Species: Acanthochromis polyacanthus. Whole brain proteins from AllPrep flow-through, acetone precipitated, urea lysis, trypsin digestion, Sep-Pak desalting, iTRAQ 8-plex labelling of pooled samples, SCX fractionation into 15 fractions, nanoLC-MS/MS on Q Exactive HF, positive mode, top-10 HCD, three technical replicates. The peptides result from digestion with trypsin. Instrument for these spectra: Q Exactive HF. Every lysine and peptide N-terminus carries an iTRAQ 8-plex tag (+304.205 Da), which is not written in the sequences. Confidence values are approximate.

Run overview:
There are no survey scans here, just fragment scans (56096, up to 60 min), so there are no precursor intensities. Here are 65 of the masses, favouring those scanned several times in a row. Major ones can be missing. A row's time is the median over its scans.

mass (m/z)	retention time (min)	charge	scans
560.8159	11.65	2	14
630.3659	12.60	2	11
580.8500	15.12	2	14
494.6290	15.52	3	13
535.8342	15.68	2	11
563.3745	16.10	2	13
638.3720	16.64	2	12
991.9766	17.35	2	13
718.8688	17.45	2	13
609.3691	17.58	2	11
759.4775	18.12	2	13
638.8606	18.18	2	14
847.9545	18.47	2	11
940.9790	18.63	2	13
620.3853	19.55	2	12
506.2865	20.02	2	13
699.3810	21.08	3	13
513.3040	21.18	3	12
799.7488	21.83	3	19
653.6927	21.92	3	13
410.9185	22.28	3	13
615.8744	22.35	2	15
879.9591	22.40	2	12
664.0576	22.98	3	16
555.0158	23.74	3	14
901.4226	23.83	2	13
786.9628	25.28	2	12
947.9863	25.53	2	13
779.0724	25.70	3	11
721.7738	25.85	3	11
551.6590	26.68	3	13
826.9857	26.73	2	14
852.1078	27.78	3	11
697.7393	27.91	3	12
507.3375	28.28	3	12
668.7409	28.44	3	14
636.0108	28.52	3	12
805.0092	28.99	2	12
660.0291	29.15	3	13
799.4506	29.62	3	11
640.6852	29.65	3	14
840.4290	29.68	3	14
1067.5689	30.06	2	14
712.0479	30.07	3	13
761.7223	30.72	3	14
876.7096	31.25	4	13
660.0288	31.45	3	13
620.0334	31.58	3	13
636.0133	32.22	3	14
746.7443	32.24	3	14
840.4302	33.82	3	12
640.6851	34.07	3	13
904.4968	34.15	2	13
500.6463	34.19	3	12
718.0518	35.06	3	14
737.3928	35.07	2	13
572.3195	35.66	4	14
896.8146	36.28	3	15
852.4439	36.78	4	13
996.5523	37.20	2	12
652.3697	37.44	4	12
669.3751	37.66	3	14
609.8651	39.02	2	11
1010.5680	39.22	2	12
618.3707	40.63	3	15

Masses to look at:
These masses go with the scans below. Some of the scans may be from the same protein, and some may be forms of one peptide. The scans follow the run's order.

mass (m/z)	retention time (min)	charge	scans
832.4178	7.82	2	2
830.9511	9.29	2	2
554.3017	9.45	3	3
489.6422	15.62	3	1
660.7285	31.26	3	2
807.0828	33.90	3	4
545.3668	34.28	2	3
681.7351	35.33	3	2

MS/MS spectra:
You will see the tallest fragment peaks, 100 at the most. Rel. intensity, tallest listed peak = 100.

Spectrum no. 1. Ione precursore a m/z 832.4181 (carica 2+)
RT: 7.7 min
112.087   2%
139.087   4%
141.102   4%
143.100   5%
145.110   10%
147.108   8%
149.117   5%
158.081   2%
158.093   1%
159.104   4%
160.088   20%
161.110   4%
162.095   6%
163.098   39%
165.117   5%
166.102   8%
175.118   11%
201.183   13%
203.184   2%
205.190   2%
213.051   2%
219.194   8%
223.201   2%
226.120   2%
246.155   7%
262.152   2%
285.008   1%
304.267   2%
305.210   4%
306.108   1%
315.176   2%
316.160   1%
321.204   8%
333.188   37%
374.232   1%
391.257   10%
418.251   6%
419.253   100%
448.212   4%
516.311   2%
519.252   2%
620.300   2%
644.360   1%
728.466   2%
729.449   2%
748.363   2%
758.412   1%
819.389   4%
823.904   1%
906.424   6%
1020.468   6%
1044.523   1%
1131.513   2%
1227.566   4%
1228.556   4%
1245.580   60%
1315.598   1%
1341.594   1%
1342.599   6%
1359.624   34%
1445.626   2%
Peak labels: 175.12 -> y1+, 262.15 -> y2+, 333.19 -> y3+, 448.21 -> y4+, 519.25 -> y5+, 620.30 -> y6+, 748.36 -> y7+, 819.39 -> y8+, 906.42 -> y9+, 1020.47 -> y10+, 1245.58 -> y12+, 419.25 -> b1+, 516.31 -> b2+, 644.36 -> b3+, 758.41 -> b4+, 1044.52 -> b7+, 158.09 -> y1-NH3+, 315.18 -> y3-H2O+, 316.16 -> y3-NH3+, 1131.51 -> y11-NH3+, 1227.57 -> y12-H2O+, 1228.56 -> y12-NH3+, 391.26 -> a1+, 823.90 -> precursor-NH3++, 226.12 -> PQ internal, 112.09 -> Imm-R-NH3, 305.21 -> cleaved tag
Peptide: NPQNSAQTADASR - 99%

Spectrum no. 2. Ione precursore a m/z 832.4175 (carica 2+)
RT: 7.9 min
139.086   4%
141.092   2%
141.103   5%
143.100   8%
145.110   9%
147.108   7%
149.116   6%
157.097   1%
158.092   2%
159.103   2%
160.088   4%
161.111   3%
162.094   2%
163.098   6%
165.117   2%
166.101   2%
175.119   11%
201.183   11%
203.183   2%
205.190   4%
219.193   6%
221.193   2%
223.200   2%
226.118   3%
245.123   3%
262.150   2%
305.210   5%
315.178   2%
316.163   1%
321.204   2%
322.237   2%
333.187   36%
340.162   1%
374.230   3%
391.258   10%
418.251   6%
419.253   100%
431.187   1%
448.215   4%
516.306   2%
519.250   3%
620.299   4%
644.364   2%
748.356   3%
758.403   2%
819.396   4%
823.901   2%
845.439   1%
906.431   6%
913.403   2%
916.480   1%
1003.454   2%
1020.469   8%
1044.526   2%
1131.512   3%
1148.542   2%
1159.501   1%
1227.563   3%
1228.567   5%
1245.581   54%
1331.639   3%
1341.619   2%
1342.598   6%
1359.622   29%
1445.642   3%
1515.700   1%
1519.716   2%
Same precursor as scan 1 and at about the same time. The peaks in common include scan 1's y4+, y5+, y6+, y7+, y8+, y9+, y10+ and y12+.
Peak labels: 175.12 -> y1+, 262.15 -> y2+, 333.19 -> y3+, 448.22 -> y4+, 519.25 -> y5+, 620.30 -> y6+, 748.36 -> y7+, 819.40 -> y8+, 906.43 -> y9+, 1020.47 -> y10+, 1245.58 -> y12+, 419.25 -> b1+, 516.31 -> b2+, 644.36 -> b3+, 758.40 -> b4+, 845.44 -> b5+, 916.48 -> b6+, 1044.53 -> b7+, 1331.64 -> b10+, 158.09 -> y1-NH3+, 245.12 -> y2-NH3+, 315.18 -> y3-H2O+, 316.16 -> y3-NH3+, 431.19 -> y4-NH3+, 1131.51 -> y11-NH3+, 1227.56 -> y12-H2O+, 1228.57 -> y12-NH3+, 391.26 -> a1+, 823.90 -> precursor-NH3++, 226.12 -> PQ internal, 340.16 -> PQN internal, 305.21 -> cleaved tag
Peptide: NPQNSAQTADASR - 99%

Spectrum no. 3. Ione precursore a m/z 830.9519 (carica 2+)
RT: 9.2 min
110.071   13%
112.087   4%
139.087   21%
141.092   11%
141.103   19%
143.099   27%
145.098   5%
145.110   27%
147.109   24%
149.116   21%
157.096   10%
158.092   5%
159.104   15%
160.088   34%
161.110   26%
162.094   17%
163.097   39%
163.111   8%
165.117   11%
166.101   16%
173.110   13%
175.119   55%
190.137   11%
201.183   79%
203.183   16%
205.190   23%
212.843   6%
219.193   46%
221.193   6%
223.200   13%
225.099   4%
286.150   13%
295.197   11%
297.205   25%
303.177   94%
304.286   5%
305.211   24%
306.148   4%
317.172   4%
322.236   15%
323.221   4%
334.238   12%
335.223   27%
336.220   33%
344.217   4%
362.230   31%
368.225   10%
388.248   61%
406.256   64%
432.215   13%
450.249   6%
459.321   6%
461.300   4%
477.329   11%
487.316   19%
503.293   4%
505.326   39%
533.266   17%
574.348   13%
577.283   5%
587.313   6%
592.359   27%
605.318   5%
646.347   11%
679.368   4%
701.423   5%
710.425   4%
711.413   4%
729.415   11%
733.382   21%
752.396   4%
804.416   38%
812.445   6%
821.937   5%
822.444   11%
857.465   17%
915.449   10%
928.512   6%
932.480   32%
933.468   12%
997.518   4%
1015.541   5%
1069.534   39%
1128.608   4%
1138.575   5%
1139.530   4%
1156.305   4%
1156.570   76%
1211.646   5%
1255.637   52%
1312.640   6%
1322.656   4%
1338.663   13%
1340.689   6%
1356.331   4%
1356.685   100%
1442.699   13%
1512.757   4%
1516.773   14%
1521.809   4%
Peak labels: 175.12 -> y1+, 303.18 -> y2+, 432.22 -> y3+, 533.27 -> y4+, 646.35 -> y5+, 733.38 -> y6+, 804.42 -> y7+, 932.48 -> y8+, 1069.53 -> y9+, 1156.57 -> y10+, 1255.64 -> y11+, 406.26 -> b1+, 505.33 -> b2+, 592.36 -> b3+, 729.42 -> b4+, 857.47 -> b5+, 928.51 -> b6+, 1015.54 -> b7+, 158.09 -> y1-NH3+, 286.15 -> y2-NH3+, 915.45 -> y8-NH3+, 1139.53 -> y10-NH3+, 487.32 -> b2-H2O+, 574.35 -> b3-H2O+, 711.41 -> b4-H2O+, 997.52 -> b7-H2O+, 1211.65 -> b9-H2O+, 1340.69 -> b10-H2O+, 477.33 -> a2+, 701.42 -> a4+, 821.94 -> precursor-H2O++, 822.44 -> precursor-NH3++, 225.10 -> SH internal, 110.07 -> Imm-H, 112.09 -> Imm-R-NH3, 305.21 -> cleaved tag
Peptide: TVSHQASLTEQR - 99%

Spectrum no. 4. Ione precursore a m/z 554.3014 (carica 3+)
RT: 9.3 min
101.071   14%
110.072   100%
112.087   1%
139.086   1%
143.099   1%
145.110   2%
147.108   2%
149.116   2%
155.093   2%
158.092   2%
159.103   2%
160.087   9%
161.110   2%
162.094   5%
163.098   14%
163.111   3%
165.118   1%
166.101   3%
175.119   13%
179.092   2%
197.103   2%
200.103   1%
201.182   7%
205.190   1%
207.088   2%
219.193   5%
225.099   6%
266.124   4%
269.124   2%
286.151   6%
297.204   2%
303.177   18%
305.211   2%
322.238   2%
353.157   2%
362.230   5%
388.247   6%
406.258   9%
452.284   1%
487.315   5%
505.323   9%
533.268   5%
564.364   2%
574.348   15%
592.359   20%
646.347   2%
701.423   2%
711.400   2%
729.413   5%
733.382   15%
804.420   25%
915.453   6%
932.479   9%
The same neutral mass as scan 3, at another charge and at about the same time. The peaks in common include that scan's b4+, y1+, y2+, y4+, y5+, y6+, y7+ and y8+.
Peak labels: 175.12 -> y1+, 303.18 -> y2+, 533.27 -> y4+, 646.35 -> y5+, 733.38 -> y6+, 804.42 -> y7+, 932.48 -> y8+, 406.26 -> b1+, 505.32 -> b2+, 592.36 -> b3+, 729.41 -> b4+, 158.09 -> y1-NH3+, 286.15 -> y2-NH3+, 915.45 -> y8-NH3+, 487.32 -> b2-H2O+, 574.35 -> b3-H2O+, 711.40 -> b4-H2O+, 564.36 -> a3+, 701.42 -> a4+, 197.10 -> SH-CO internal, 200.10 -> QA internal, 207.09 -> SH-H2O internal, 225.10 -> SH internal, 266.12 -> HQ internal, 353.16 -> SHQ internal, 101.07 -> Imm-Q, 110.07 -> Imm-H, 112.09 -> Imm-R-NH3, 305.21 -> cleaved tag
Peptide: TVSHQASLTEQR - 99%

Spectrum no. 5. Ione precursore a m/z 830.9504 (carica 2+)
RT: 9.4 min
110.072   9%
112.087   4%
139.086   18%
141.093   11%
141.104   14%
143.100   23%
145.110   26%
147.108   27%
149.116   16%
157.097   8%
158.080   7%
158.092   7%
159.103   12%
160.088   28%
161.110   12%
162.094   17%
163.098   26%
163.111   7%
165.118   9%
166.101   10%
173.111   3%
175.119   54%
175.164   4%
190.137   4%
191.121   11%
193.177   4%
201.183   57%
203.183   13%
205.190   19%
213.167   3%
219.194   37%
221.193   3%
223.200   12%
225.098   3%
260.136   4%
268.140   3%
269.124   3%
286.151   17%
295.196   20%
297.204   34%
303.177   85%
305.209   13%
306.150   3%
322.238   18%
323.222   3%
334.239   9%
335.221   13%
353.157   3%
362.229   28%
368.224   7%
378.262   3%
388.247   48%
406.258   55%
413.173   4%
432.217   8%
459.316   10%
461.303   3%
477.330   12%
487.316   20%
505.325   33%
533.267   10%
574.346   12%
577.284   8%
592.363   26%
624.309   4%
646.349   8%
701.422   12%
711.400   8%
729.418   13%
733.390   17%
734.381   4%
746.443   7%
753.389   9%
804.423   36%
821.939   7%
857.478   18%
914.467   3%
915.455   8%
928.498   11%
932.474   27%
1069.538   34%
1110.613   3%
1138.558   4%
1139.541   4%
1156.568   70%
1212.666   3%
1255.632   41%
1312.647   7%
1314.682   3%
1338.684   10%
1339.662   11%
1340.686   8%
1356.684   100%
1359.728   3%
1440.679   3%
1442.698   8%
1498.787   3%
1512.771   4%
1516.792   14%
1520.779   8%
Same precursor as scan 3 and at about the same time. Shared peaks include scan 3's y4+, y5+, y6+, y7+, y8+, y9+, y10+ and y11+.
Peak labels: 175.12 -> y1+, 303.18 -> y2+, 432.22 -> y3+, 533.27 -> y4+, 646.35 -> y5+, 733.39 -> y6+, 804.42 -> y7+, 932.47 -> y8+, 1069.54 -> y9+, 1156.57 -> y10+, 1255.63 -> y11+, 406.26 -> b1+, 505.33 -> b2+, 592.36 -> b3+, 729.42 -> b4+, 857.48 -> b5+, 928.50 -> b6+, 158.09 -> y1-NH3+, 286.15 -> y2-NH3+, 914.47 -> y8-H2O+, 915.46 -> y8-NH3+, 1138.56 -> y10-H2O+, 1139.54 -> y10-NH3+, 487.32 -> b2-H2O+, 574.35 -> b3-H2O+, 711.40 -> b4-H2O+, 1110.61 -> b8-H2O+, 1212.67 -> b9-NH3+, 1340.69 -> b10-H2O+, 378.26 -> a1+, 477.33 -> a2+, 701.42 -> a4+, 821.94 -> precursor-H2O++, 225.10 -> SH internal, 353.16 -> SHQ internal, 110.07 -> Imm-H, 112.09 -> Imm-R-NH3
Peptide: TVSHQASLTEQR - 99%

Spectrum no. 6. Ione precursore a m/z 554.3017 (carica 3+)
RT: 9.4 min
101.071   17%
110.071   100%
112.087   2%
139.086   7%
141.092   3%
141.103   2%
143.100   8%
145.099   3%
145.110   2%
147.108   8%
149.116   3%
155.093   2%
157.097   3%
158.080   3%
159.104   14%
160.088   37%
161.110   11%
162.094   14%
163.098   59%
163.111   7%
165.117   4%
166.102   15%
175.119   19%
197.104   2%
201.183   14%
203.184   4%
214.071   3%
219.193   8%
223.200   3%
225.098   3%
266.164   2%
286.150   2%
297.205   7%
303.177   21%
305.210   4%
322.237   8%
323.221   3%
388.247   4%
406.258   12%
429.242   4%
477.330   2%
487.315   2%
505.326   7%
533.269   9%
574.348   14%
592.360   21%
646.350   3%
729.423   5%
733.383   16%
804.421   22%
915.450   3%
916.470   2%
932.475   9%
Same precursor as scan 4 and at about the same time. Recurring here: scan 4's b4+, y1+, y2+, y4+, y5+, y6+, y7+ and y8+.
Peak labels: 175.12 -> y1+, 303.18 -> y2+, 533.27 -> y4+, 646.35 -> y5+, 733.38 -> y6+, 804.42 -> y7+, 932.48 -> y8+, 406.26 -> b1+, 505.33 -> b2+, 592.36 -> b3+, 729.42 -> b4+, 429.24 -> b5++, 286.15 -> y2-NH3+, 915.45 -> y8-NH3+, 487.32 -> b2-H2O+, 574.35 -> b3-H2O+, 477.33 -> a2+, 197.10 -> SH-CO internal, 225.10 -> SH internal, 101.07 -> Imm-Q, 110.07 -> Imm-H, 112.09 -> Imm-R-NH3, 305.21 -> cleaved tag
Peptide: TVSHQASLTEQR - 99%

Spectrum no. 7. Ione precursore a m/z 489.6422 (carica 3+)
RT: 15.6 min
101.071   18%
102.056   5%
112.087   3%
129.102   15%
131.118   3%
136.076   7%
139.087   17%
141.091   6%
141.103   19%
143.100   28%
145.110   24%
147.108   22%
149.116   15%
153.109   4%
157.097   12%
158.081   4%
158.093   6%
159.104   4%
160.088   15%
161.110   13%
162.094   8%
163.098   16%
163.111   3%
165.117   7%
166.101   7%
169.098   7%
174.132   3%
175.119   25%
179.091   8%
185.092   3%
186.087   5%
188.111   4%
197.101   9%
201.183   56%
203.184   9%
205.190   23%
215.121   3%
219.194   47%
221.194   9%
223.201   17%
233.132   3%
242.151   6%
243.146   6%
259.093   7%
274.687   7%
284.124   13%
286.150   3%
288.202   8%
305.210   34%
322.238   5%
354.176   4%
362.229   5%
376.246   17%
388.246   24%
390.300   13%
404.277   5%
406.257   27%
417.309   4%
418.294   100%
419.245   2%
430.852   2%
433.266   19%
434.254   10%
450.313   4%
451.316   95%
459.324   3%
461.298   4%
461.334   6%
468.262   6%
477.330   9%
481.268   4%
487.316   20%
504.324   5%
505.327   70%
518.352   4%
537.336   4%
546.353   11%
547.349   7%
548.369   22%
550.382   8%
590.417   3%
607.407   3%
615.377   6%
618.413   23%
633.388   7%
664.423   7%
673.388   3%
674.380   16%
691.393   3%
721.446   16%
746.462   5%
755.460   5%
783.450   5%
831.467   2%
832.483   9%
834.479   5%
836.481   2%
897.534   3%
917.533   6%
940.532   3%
Peak labels: 451.32 -> y1+, 550.38 -> y2+, 607.41 -> y3+, 664.42 -> y4+, 721.45 -> y5+, 406.26 -> b1+, 505.33 -> b2+, 618.41 -> b3+, 746.46 -> b4+, 917.53 -> b7+, 832.48 -> y6-NH3+, 487.32 -> b2-H2O+, 477.33 -> a2+, 590.42 -> a3+, 101.07 -> Imm-Q, 305.21 -> cleaved tag
Peptide: TVIQGGGVK - 99%

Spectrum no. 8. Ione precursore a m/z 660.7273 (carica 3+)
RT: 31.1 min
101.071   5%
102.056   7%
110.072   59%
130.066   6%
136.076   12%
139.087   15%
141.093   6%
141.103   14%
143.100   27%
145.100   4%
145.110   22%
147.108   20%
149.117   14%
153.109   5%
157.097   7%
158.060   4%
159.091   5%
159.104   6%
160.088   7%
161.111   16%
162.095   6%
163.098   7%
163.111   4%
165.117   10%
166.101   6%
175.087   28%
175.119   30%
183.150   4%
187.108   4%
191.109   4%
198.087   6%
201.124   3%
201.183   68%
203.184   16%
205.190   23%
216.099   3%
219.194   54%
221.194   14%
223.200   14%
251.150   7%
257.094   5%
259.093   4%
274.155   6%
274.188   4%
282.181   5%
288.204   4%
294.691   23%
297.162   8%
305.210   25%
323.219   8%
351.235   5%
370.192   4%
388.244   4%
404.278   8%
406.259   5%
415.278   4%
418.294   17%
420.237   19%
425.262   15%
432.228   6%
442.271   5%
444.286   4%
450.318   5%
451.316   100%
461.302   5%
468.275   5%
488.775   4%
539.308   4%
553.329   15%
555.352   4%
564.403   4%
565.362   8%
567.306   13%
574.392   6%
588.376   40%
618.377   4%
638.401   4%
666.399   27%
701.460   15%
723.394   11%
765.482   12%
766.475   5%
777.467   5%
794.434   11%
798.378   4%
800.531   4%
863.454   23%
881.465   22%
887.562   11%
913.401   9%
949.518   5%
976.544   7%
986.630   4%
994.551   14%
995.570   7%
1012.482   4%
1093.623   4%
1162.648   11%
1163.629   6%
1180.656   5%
Peak labels: 451.32 -> y1+, 588.38 -> y2+, 294.69 -> y2++, 701.46 -> y3+, 351.24 -> y3++, 800.53 -> y4+, 887.56 -> y5+, 444.29 -> y5++, 986.63 -> y6+, 420.24 -> b1+, 567.31 -> b2+, 723.39 -> b4+, 794.43 -> b5+, 881.47 -> b6+, 994.55 -> b7+, 1093.62 -> b8+, 1180.66 -> b9+, 863.45 -> b6-H2O+, 976.54 -> b7-H2O+, 1162.65 -> b9-H2O+, 539.31 -> a2+, 198.09 -> GAS-H2O internal, 216.10 -> GAS internal, 110.07 -> Imm-H, 305.21 -> cleaved tag
Peptide: DFVGASLVSVLHK - 99%

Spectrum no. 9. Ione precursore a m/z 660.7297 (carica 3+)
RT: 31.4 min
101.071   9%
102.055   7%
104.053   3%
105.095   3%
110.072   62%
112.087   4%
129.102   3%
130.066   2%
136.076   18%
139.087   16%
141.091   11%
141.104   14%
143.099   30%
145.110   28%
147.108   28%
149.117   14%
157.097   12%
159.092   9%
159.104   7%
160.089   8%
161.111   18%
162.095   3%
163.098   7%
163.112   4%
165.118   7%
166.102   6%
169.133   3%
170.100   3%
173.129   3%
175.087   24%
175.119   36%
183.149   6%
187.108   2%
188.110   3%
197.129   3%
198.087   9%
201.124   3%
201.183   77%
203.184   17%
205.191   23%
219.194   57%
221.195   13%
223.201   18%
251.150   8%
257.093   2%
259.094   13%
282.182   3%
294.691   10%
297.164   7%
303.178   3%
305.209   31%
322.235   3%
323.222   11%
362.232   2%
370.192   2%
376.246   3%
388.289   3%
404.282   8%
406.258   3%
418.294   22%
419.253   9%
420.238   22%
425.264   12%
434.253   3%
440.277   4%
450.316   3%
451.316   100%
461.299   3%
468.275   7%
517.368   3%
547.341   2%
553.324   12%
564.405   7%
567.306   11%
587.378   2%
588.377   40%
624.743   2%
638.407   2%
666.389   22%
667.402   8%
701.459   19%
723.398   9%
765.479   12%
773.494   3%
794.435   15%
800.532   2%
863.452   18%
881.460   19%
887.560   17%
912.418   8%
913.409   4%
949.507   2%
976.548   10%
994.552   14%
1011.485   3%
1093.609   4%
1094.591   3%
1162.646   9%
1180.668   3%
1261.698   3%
Same precursor as scan 8 and at about the same time. Shared peaks include scan 8's b8+, b9+, y1+, y2+, y2++, y3+, y4+ and y5+.
Peak labels: 451.32 -> y1+, 588.38 -> y2+, 294.69 -> y2++, 701.46 -> y3+, 800.53 -> y4+, 887.56 -> y5+, 420.24 -> b1+, 567.31 -> b2+, 723.40 -> b4+, 794.44 -> b5+, 881.46 -> b6+, 994.55 -> b7+, 1093.61 -> b8+, 1180.67 -> b9+, 863.45 -> b6-H2O+, 976.55 -> b7-H2O+, 1162.65 -> b9-H2O+, 1261.70 -> b10-H2O+, 110.07 -> Imm-H, 305.21 -> cleaved tag
Peptide: DFVGASLVSVLHK - 99%

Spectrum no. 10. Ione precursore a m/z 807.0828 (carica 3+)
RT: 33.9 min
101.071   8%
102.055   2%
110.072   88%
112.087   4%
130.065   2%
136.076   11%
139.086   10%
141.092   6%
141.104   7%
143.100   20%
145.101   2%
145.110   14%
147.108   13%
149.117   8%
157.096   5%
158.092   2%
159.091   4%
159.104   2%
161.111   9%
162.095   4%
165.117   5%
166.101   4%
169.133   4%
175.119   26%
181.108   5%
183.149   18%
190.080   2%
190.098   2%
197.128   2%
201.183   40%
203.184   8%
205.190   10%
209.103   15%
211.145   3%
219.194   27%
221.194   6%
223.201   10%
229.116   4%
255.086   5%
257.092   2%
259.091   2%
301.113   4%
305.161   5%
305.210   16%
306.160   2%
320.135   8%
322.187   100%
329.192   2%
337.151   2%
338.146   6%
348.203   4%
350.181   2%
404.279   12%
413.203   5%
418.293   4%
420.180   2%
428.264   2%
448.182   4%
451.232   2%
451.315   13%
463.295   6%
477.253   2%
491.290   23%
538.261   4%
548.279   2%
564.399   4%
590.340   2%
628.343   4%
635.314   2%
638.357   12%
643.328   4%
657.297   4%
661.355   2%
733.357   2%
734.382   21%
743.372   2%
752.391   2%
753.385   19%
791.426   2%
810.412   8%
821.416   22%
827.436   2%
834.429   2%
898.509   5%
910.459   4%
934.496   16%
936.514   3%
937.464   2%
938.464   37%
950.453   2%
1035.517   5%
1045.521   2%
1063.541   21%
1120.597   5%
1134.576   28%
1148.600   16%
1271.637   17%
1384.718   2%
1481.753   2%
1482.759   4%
Peak labels: 175.12 -> y1+, 322.19 -> y2+, 538.26 -> y4+, 734.38 -> y6+, 821.42 -> y7+, 934.50 -> y8+, 1063.54 -> y9+, 1134.58 -> y10+, 1271.64 -> y11+, 1384.72 -> y12+, 491.29 -> b1+, 638.36 -> b2+, 753.39 -> b3+, 810.41 -> b4+, 938.46 -> b5+, 1035.52 -> b6+, 1148.60 -> b7+, 643.33 -> b8++, 743.37 -> b10++, 158.09 -> y1-NH3+, 305.16 -> y2-NH3+, 1045.52 -> y9-H2O+, 834.43 -> b12-H2O++, 463.30 -> a1+, 169.13 -> PV-CO internal, 181.11 -> HA-CO internal, 183.15 -> PI-CO internal, 197.13 -> PV internal, 209.10 -> HA internal, 211.15 -> PI internal, 301.11 -> N[Deamidated]GQ internal, 320.14 -> HAE-H2O internal, 338.15 -> HAE internal, 348.20 -> PIH internal, 413.20 -> PVTD internal, 448.18 -> FN[Deamidated]GQ internal, 548.28 -> PIHAE internal, 101.07 -> Imm-Q, 102.06 -> Imm-E, 110.07 -> Imm-H, 112.09 -> Imm-R-NH3, 159.09 -> Imm-W, 305.21 -> cleaved tag
Peptide: WFN[Deamidated]GQPIHAELSPVTDFR - 99%

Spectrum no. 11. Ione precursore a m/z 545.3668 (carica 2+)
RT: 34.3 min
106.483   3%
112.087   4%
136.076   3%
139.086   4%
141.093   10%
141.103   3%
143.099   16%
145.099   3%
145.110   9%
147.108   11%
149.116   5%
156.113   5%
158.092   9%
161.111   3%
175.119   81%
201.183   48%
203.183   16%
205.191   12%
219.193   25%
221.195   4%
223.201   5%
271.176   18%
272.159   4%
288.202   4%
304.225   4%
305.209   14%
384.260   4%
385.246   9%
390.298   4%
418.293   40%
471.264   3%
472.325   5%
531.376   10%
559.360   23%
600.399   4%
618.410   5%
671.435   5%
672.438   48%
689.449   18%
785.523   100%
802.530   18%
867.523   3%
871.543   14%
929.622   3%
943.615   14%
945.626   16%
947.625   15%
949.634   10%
Peak labels: 175.12 -> y1+, 288.20 -> y2+, 472.33 -> y4+, 559.36 -> y5+, 672.44 -> y6+, 418.29 -> b1+, 531.38 -> b2+, 618.41 -> b3+, 689.45 -> b4+, 802.53 -> b5+, 158.09 -> y1-NH3+, 271.18 -> y2-NH3+, 384.26 -> y3-NH3+, 600.40 -> b3-H2O+, 671.44 -> b4-H2O+, 390.30 -> a1+, 272.16 -> LSA internal, 385.25 -> LSAL internal, 112.09 -> Imm-R-NH3, 305.21 -> cleaved tag
Peptide: LLSALIR - 98%

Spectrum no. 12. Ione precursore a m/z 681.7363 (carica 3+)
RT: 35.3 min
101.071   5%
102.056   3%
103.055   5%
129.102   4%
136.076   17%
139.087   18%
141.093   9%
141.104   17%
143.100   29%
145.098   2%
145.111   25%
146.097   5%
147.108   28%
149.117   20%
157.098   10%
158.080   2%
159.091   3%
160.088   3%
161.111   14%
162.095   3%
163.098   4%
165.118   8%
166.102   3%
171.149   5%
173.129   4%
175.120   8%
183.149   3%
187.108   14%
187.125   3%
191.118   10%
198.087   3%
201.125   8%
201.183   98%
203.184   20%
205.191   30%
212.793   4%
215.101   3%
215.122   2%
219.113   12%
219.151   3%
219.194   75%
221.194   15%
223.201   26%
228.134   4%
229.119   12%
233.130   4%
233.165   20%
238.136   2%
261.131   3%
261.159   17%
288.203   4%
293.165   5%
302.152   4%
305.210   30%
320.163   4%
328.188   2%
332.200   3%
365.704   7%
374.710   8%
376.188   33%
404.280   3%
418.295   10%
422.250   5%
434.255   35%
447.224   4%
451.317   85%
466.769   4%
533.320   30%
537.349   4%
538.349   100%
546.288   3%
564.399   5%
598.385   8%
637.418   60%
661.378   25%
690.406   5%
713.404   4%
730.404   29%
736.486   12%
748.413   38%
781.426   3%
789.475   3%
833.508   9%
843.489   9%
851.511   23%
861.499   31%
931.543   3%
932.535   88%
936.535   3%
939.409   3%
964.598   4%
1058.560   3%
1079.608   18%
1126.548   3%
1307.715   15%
Peak labels: 451.32 -> y1+, 538.35 -> y2+, 637.42 -> y3+, 736.49 -> y4+, 851.51 -> y5+, 964.60 -> y6+, 434.26 -> b1+, 533.32 -> b2+, 661.38 -> b3+, 748.41 -> b4+, 861.50 -> b5+, 932.54 -> b6+, 1079.61 -> b7+, 1307.72 -> b9+, 833.51 -> y5-H2O+, 730.40 -> b4-H2O+, 843.49 -> b5-H2O+, 173.13 -> SL-CO internal, 187.11 -> VS internal, 191.12 -> AF-CO internal, 201.13 -> SL internal, 215.10 -> DV internal, 219.11 -> AF internal, 228.13 -> VQ internal, 229.12 -> LD internal, 233.17 -> FL-CO internal, 261.16 -> FL internal, 328.19 -> LDV internal, 376.19 -> FLD internal, 447.22 -> AFLD internal, 101.07 -> Imm-Q, 102.06 -> Imm-E, 305.21 -> cleaved tag
Peptide: EVQSLAFLDVVSK - 99%

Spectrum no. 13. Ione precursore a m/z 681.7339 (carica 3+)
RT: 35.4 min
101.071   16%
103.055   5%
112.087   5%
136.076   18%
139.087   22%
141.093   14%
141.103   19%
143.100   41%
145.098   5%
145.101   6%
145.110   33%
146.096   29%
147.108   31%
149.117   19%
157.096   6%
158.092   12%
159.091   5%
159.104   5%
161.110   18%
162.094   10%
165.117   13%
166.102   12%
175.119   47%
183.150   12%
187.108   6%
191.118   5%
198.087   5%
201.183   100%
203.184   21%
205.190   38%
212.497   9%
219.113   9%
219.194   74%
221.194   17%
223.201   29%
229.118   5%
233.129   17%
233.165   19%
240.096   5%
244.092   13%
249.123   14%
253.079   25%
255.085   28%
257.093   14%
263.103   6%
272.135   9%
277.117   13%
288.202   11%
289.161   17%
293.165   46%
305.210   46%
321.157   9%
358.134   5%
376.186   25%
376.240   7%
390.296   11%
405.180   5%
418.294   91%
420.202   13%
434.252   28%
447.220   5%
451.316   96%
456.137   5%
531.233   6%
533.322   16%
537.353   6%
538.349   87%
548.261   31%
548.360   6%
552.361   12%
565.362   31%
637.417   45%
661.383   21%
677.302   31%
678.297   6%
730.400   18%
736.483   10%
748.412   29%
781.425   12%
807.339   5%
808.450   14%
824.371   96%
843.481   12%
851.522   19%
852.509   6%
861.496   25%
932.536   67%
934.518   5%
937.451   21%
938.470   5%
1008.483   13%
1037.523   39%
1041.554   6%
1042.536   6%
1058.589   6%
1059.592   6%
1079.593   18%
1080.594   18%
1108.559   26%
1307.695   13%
The same precursor as scan 12 and at about the same time. The peaks in common include that scan's b6+, b7+, b9+, y1+, y2+, y3+, y4+ and y5+.
Peak labels: 451.32 -> y1+, 538.35 -> y2+, 637.42 -> y3+, 736.48 -> y4+, 851.52 -> y5+, 434.25 -> b1+, 533.32 -> b2+, 661.38 -> b3+, 748.41 -> b4+, 861.50 -> b5+, 932.54 -> b6+, 1079.59 -> b7+, 1307.70 -> b9+, 730.40 -> b4-H2O+, 843.48 -> b5-H2O+, 376.19 -> FLD internal, 447.22 -> AFLD internal, 101.07 -> Imm-Q, 305.21 -> cleaved tag, 1080.59 -> b7+ 13C
Peptide: EVQSLAFLDVVSK - 99%
Looks chimeric with: LFDQGGDAIFEQMNR [z=3] - 175.12 -> y1+, 289.16 -> y2+, 420.20 -> y3+, 548.26 -> y4+, 565.36 -> b2+, 677.30 -> y5+, 808.45 -> b4+, 824.37 -> y6+, 937.45 -> y7+, 1008.48 -> y8+, 1037.52 -> b7+, 1108.56 -> b8+

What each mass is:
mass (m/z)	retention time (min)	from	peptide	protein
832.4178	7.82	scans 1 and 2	NPQNSAQTADASR	U2AF1
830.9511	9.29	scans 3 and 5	TVSHQASLTEQR	Rap1 GTPase-GDP dissociation stimulator 1 (A0A3Q1G6N1)
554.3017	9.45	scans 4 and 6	TVSHQASLTEQR	Rap1 GTPase-GDP dissociation stimulator 1 (A0A3Q1G6N1)
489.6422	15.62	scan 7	TVIQGGGVK	Rap1 GTPase-GDP dissociation stimulator 1 (A0A3Q1G6N1)
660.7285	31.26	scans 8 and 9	DFVGASLVSVLHK	Rap1 GTPase-GDP dissociation stimulator 1 (A0A3Q1G6N1)
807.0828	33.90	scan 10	WFN[Deamidated]GQPIHAELSPVTDFR	U2AF1
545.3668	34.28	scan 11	LLSALIR	Rap1 GTPase-GDP dissociation stimulator 1 (A0A3Q1G6N1)
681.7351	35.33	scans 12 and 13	EVQSLAFLDVVSK	Rap1 GTPase-GDP dissociation stimulator 1 (A0A3Q1G6N1)

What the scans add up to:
- Scans 1, 2 and 10: 2 peptides of U2 small nuclear RNA auxiliary factor 1 (U2AF1, A0A3Q1GDJ1). These scans cover residues 54-66 and 134-151 of its 227 residues.
- Scans 3, 4, 5, 6, 7, 8, 9, 11, 12 and 13: 5 peptides of Rap1 GTPase-GDP dissociation stimulator 1 (A0A3Q1G6N1). These scans cover residues 469-475, 485-493, 528-540, 571-583 and 591-602 of its 607 residues.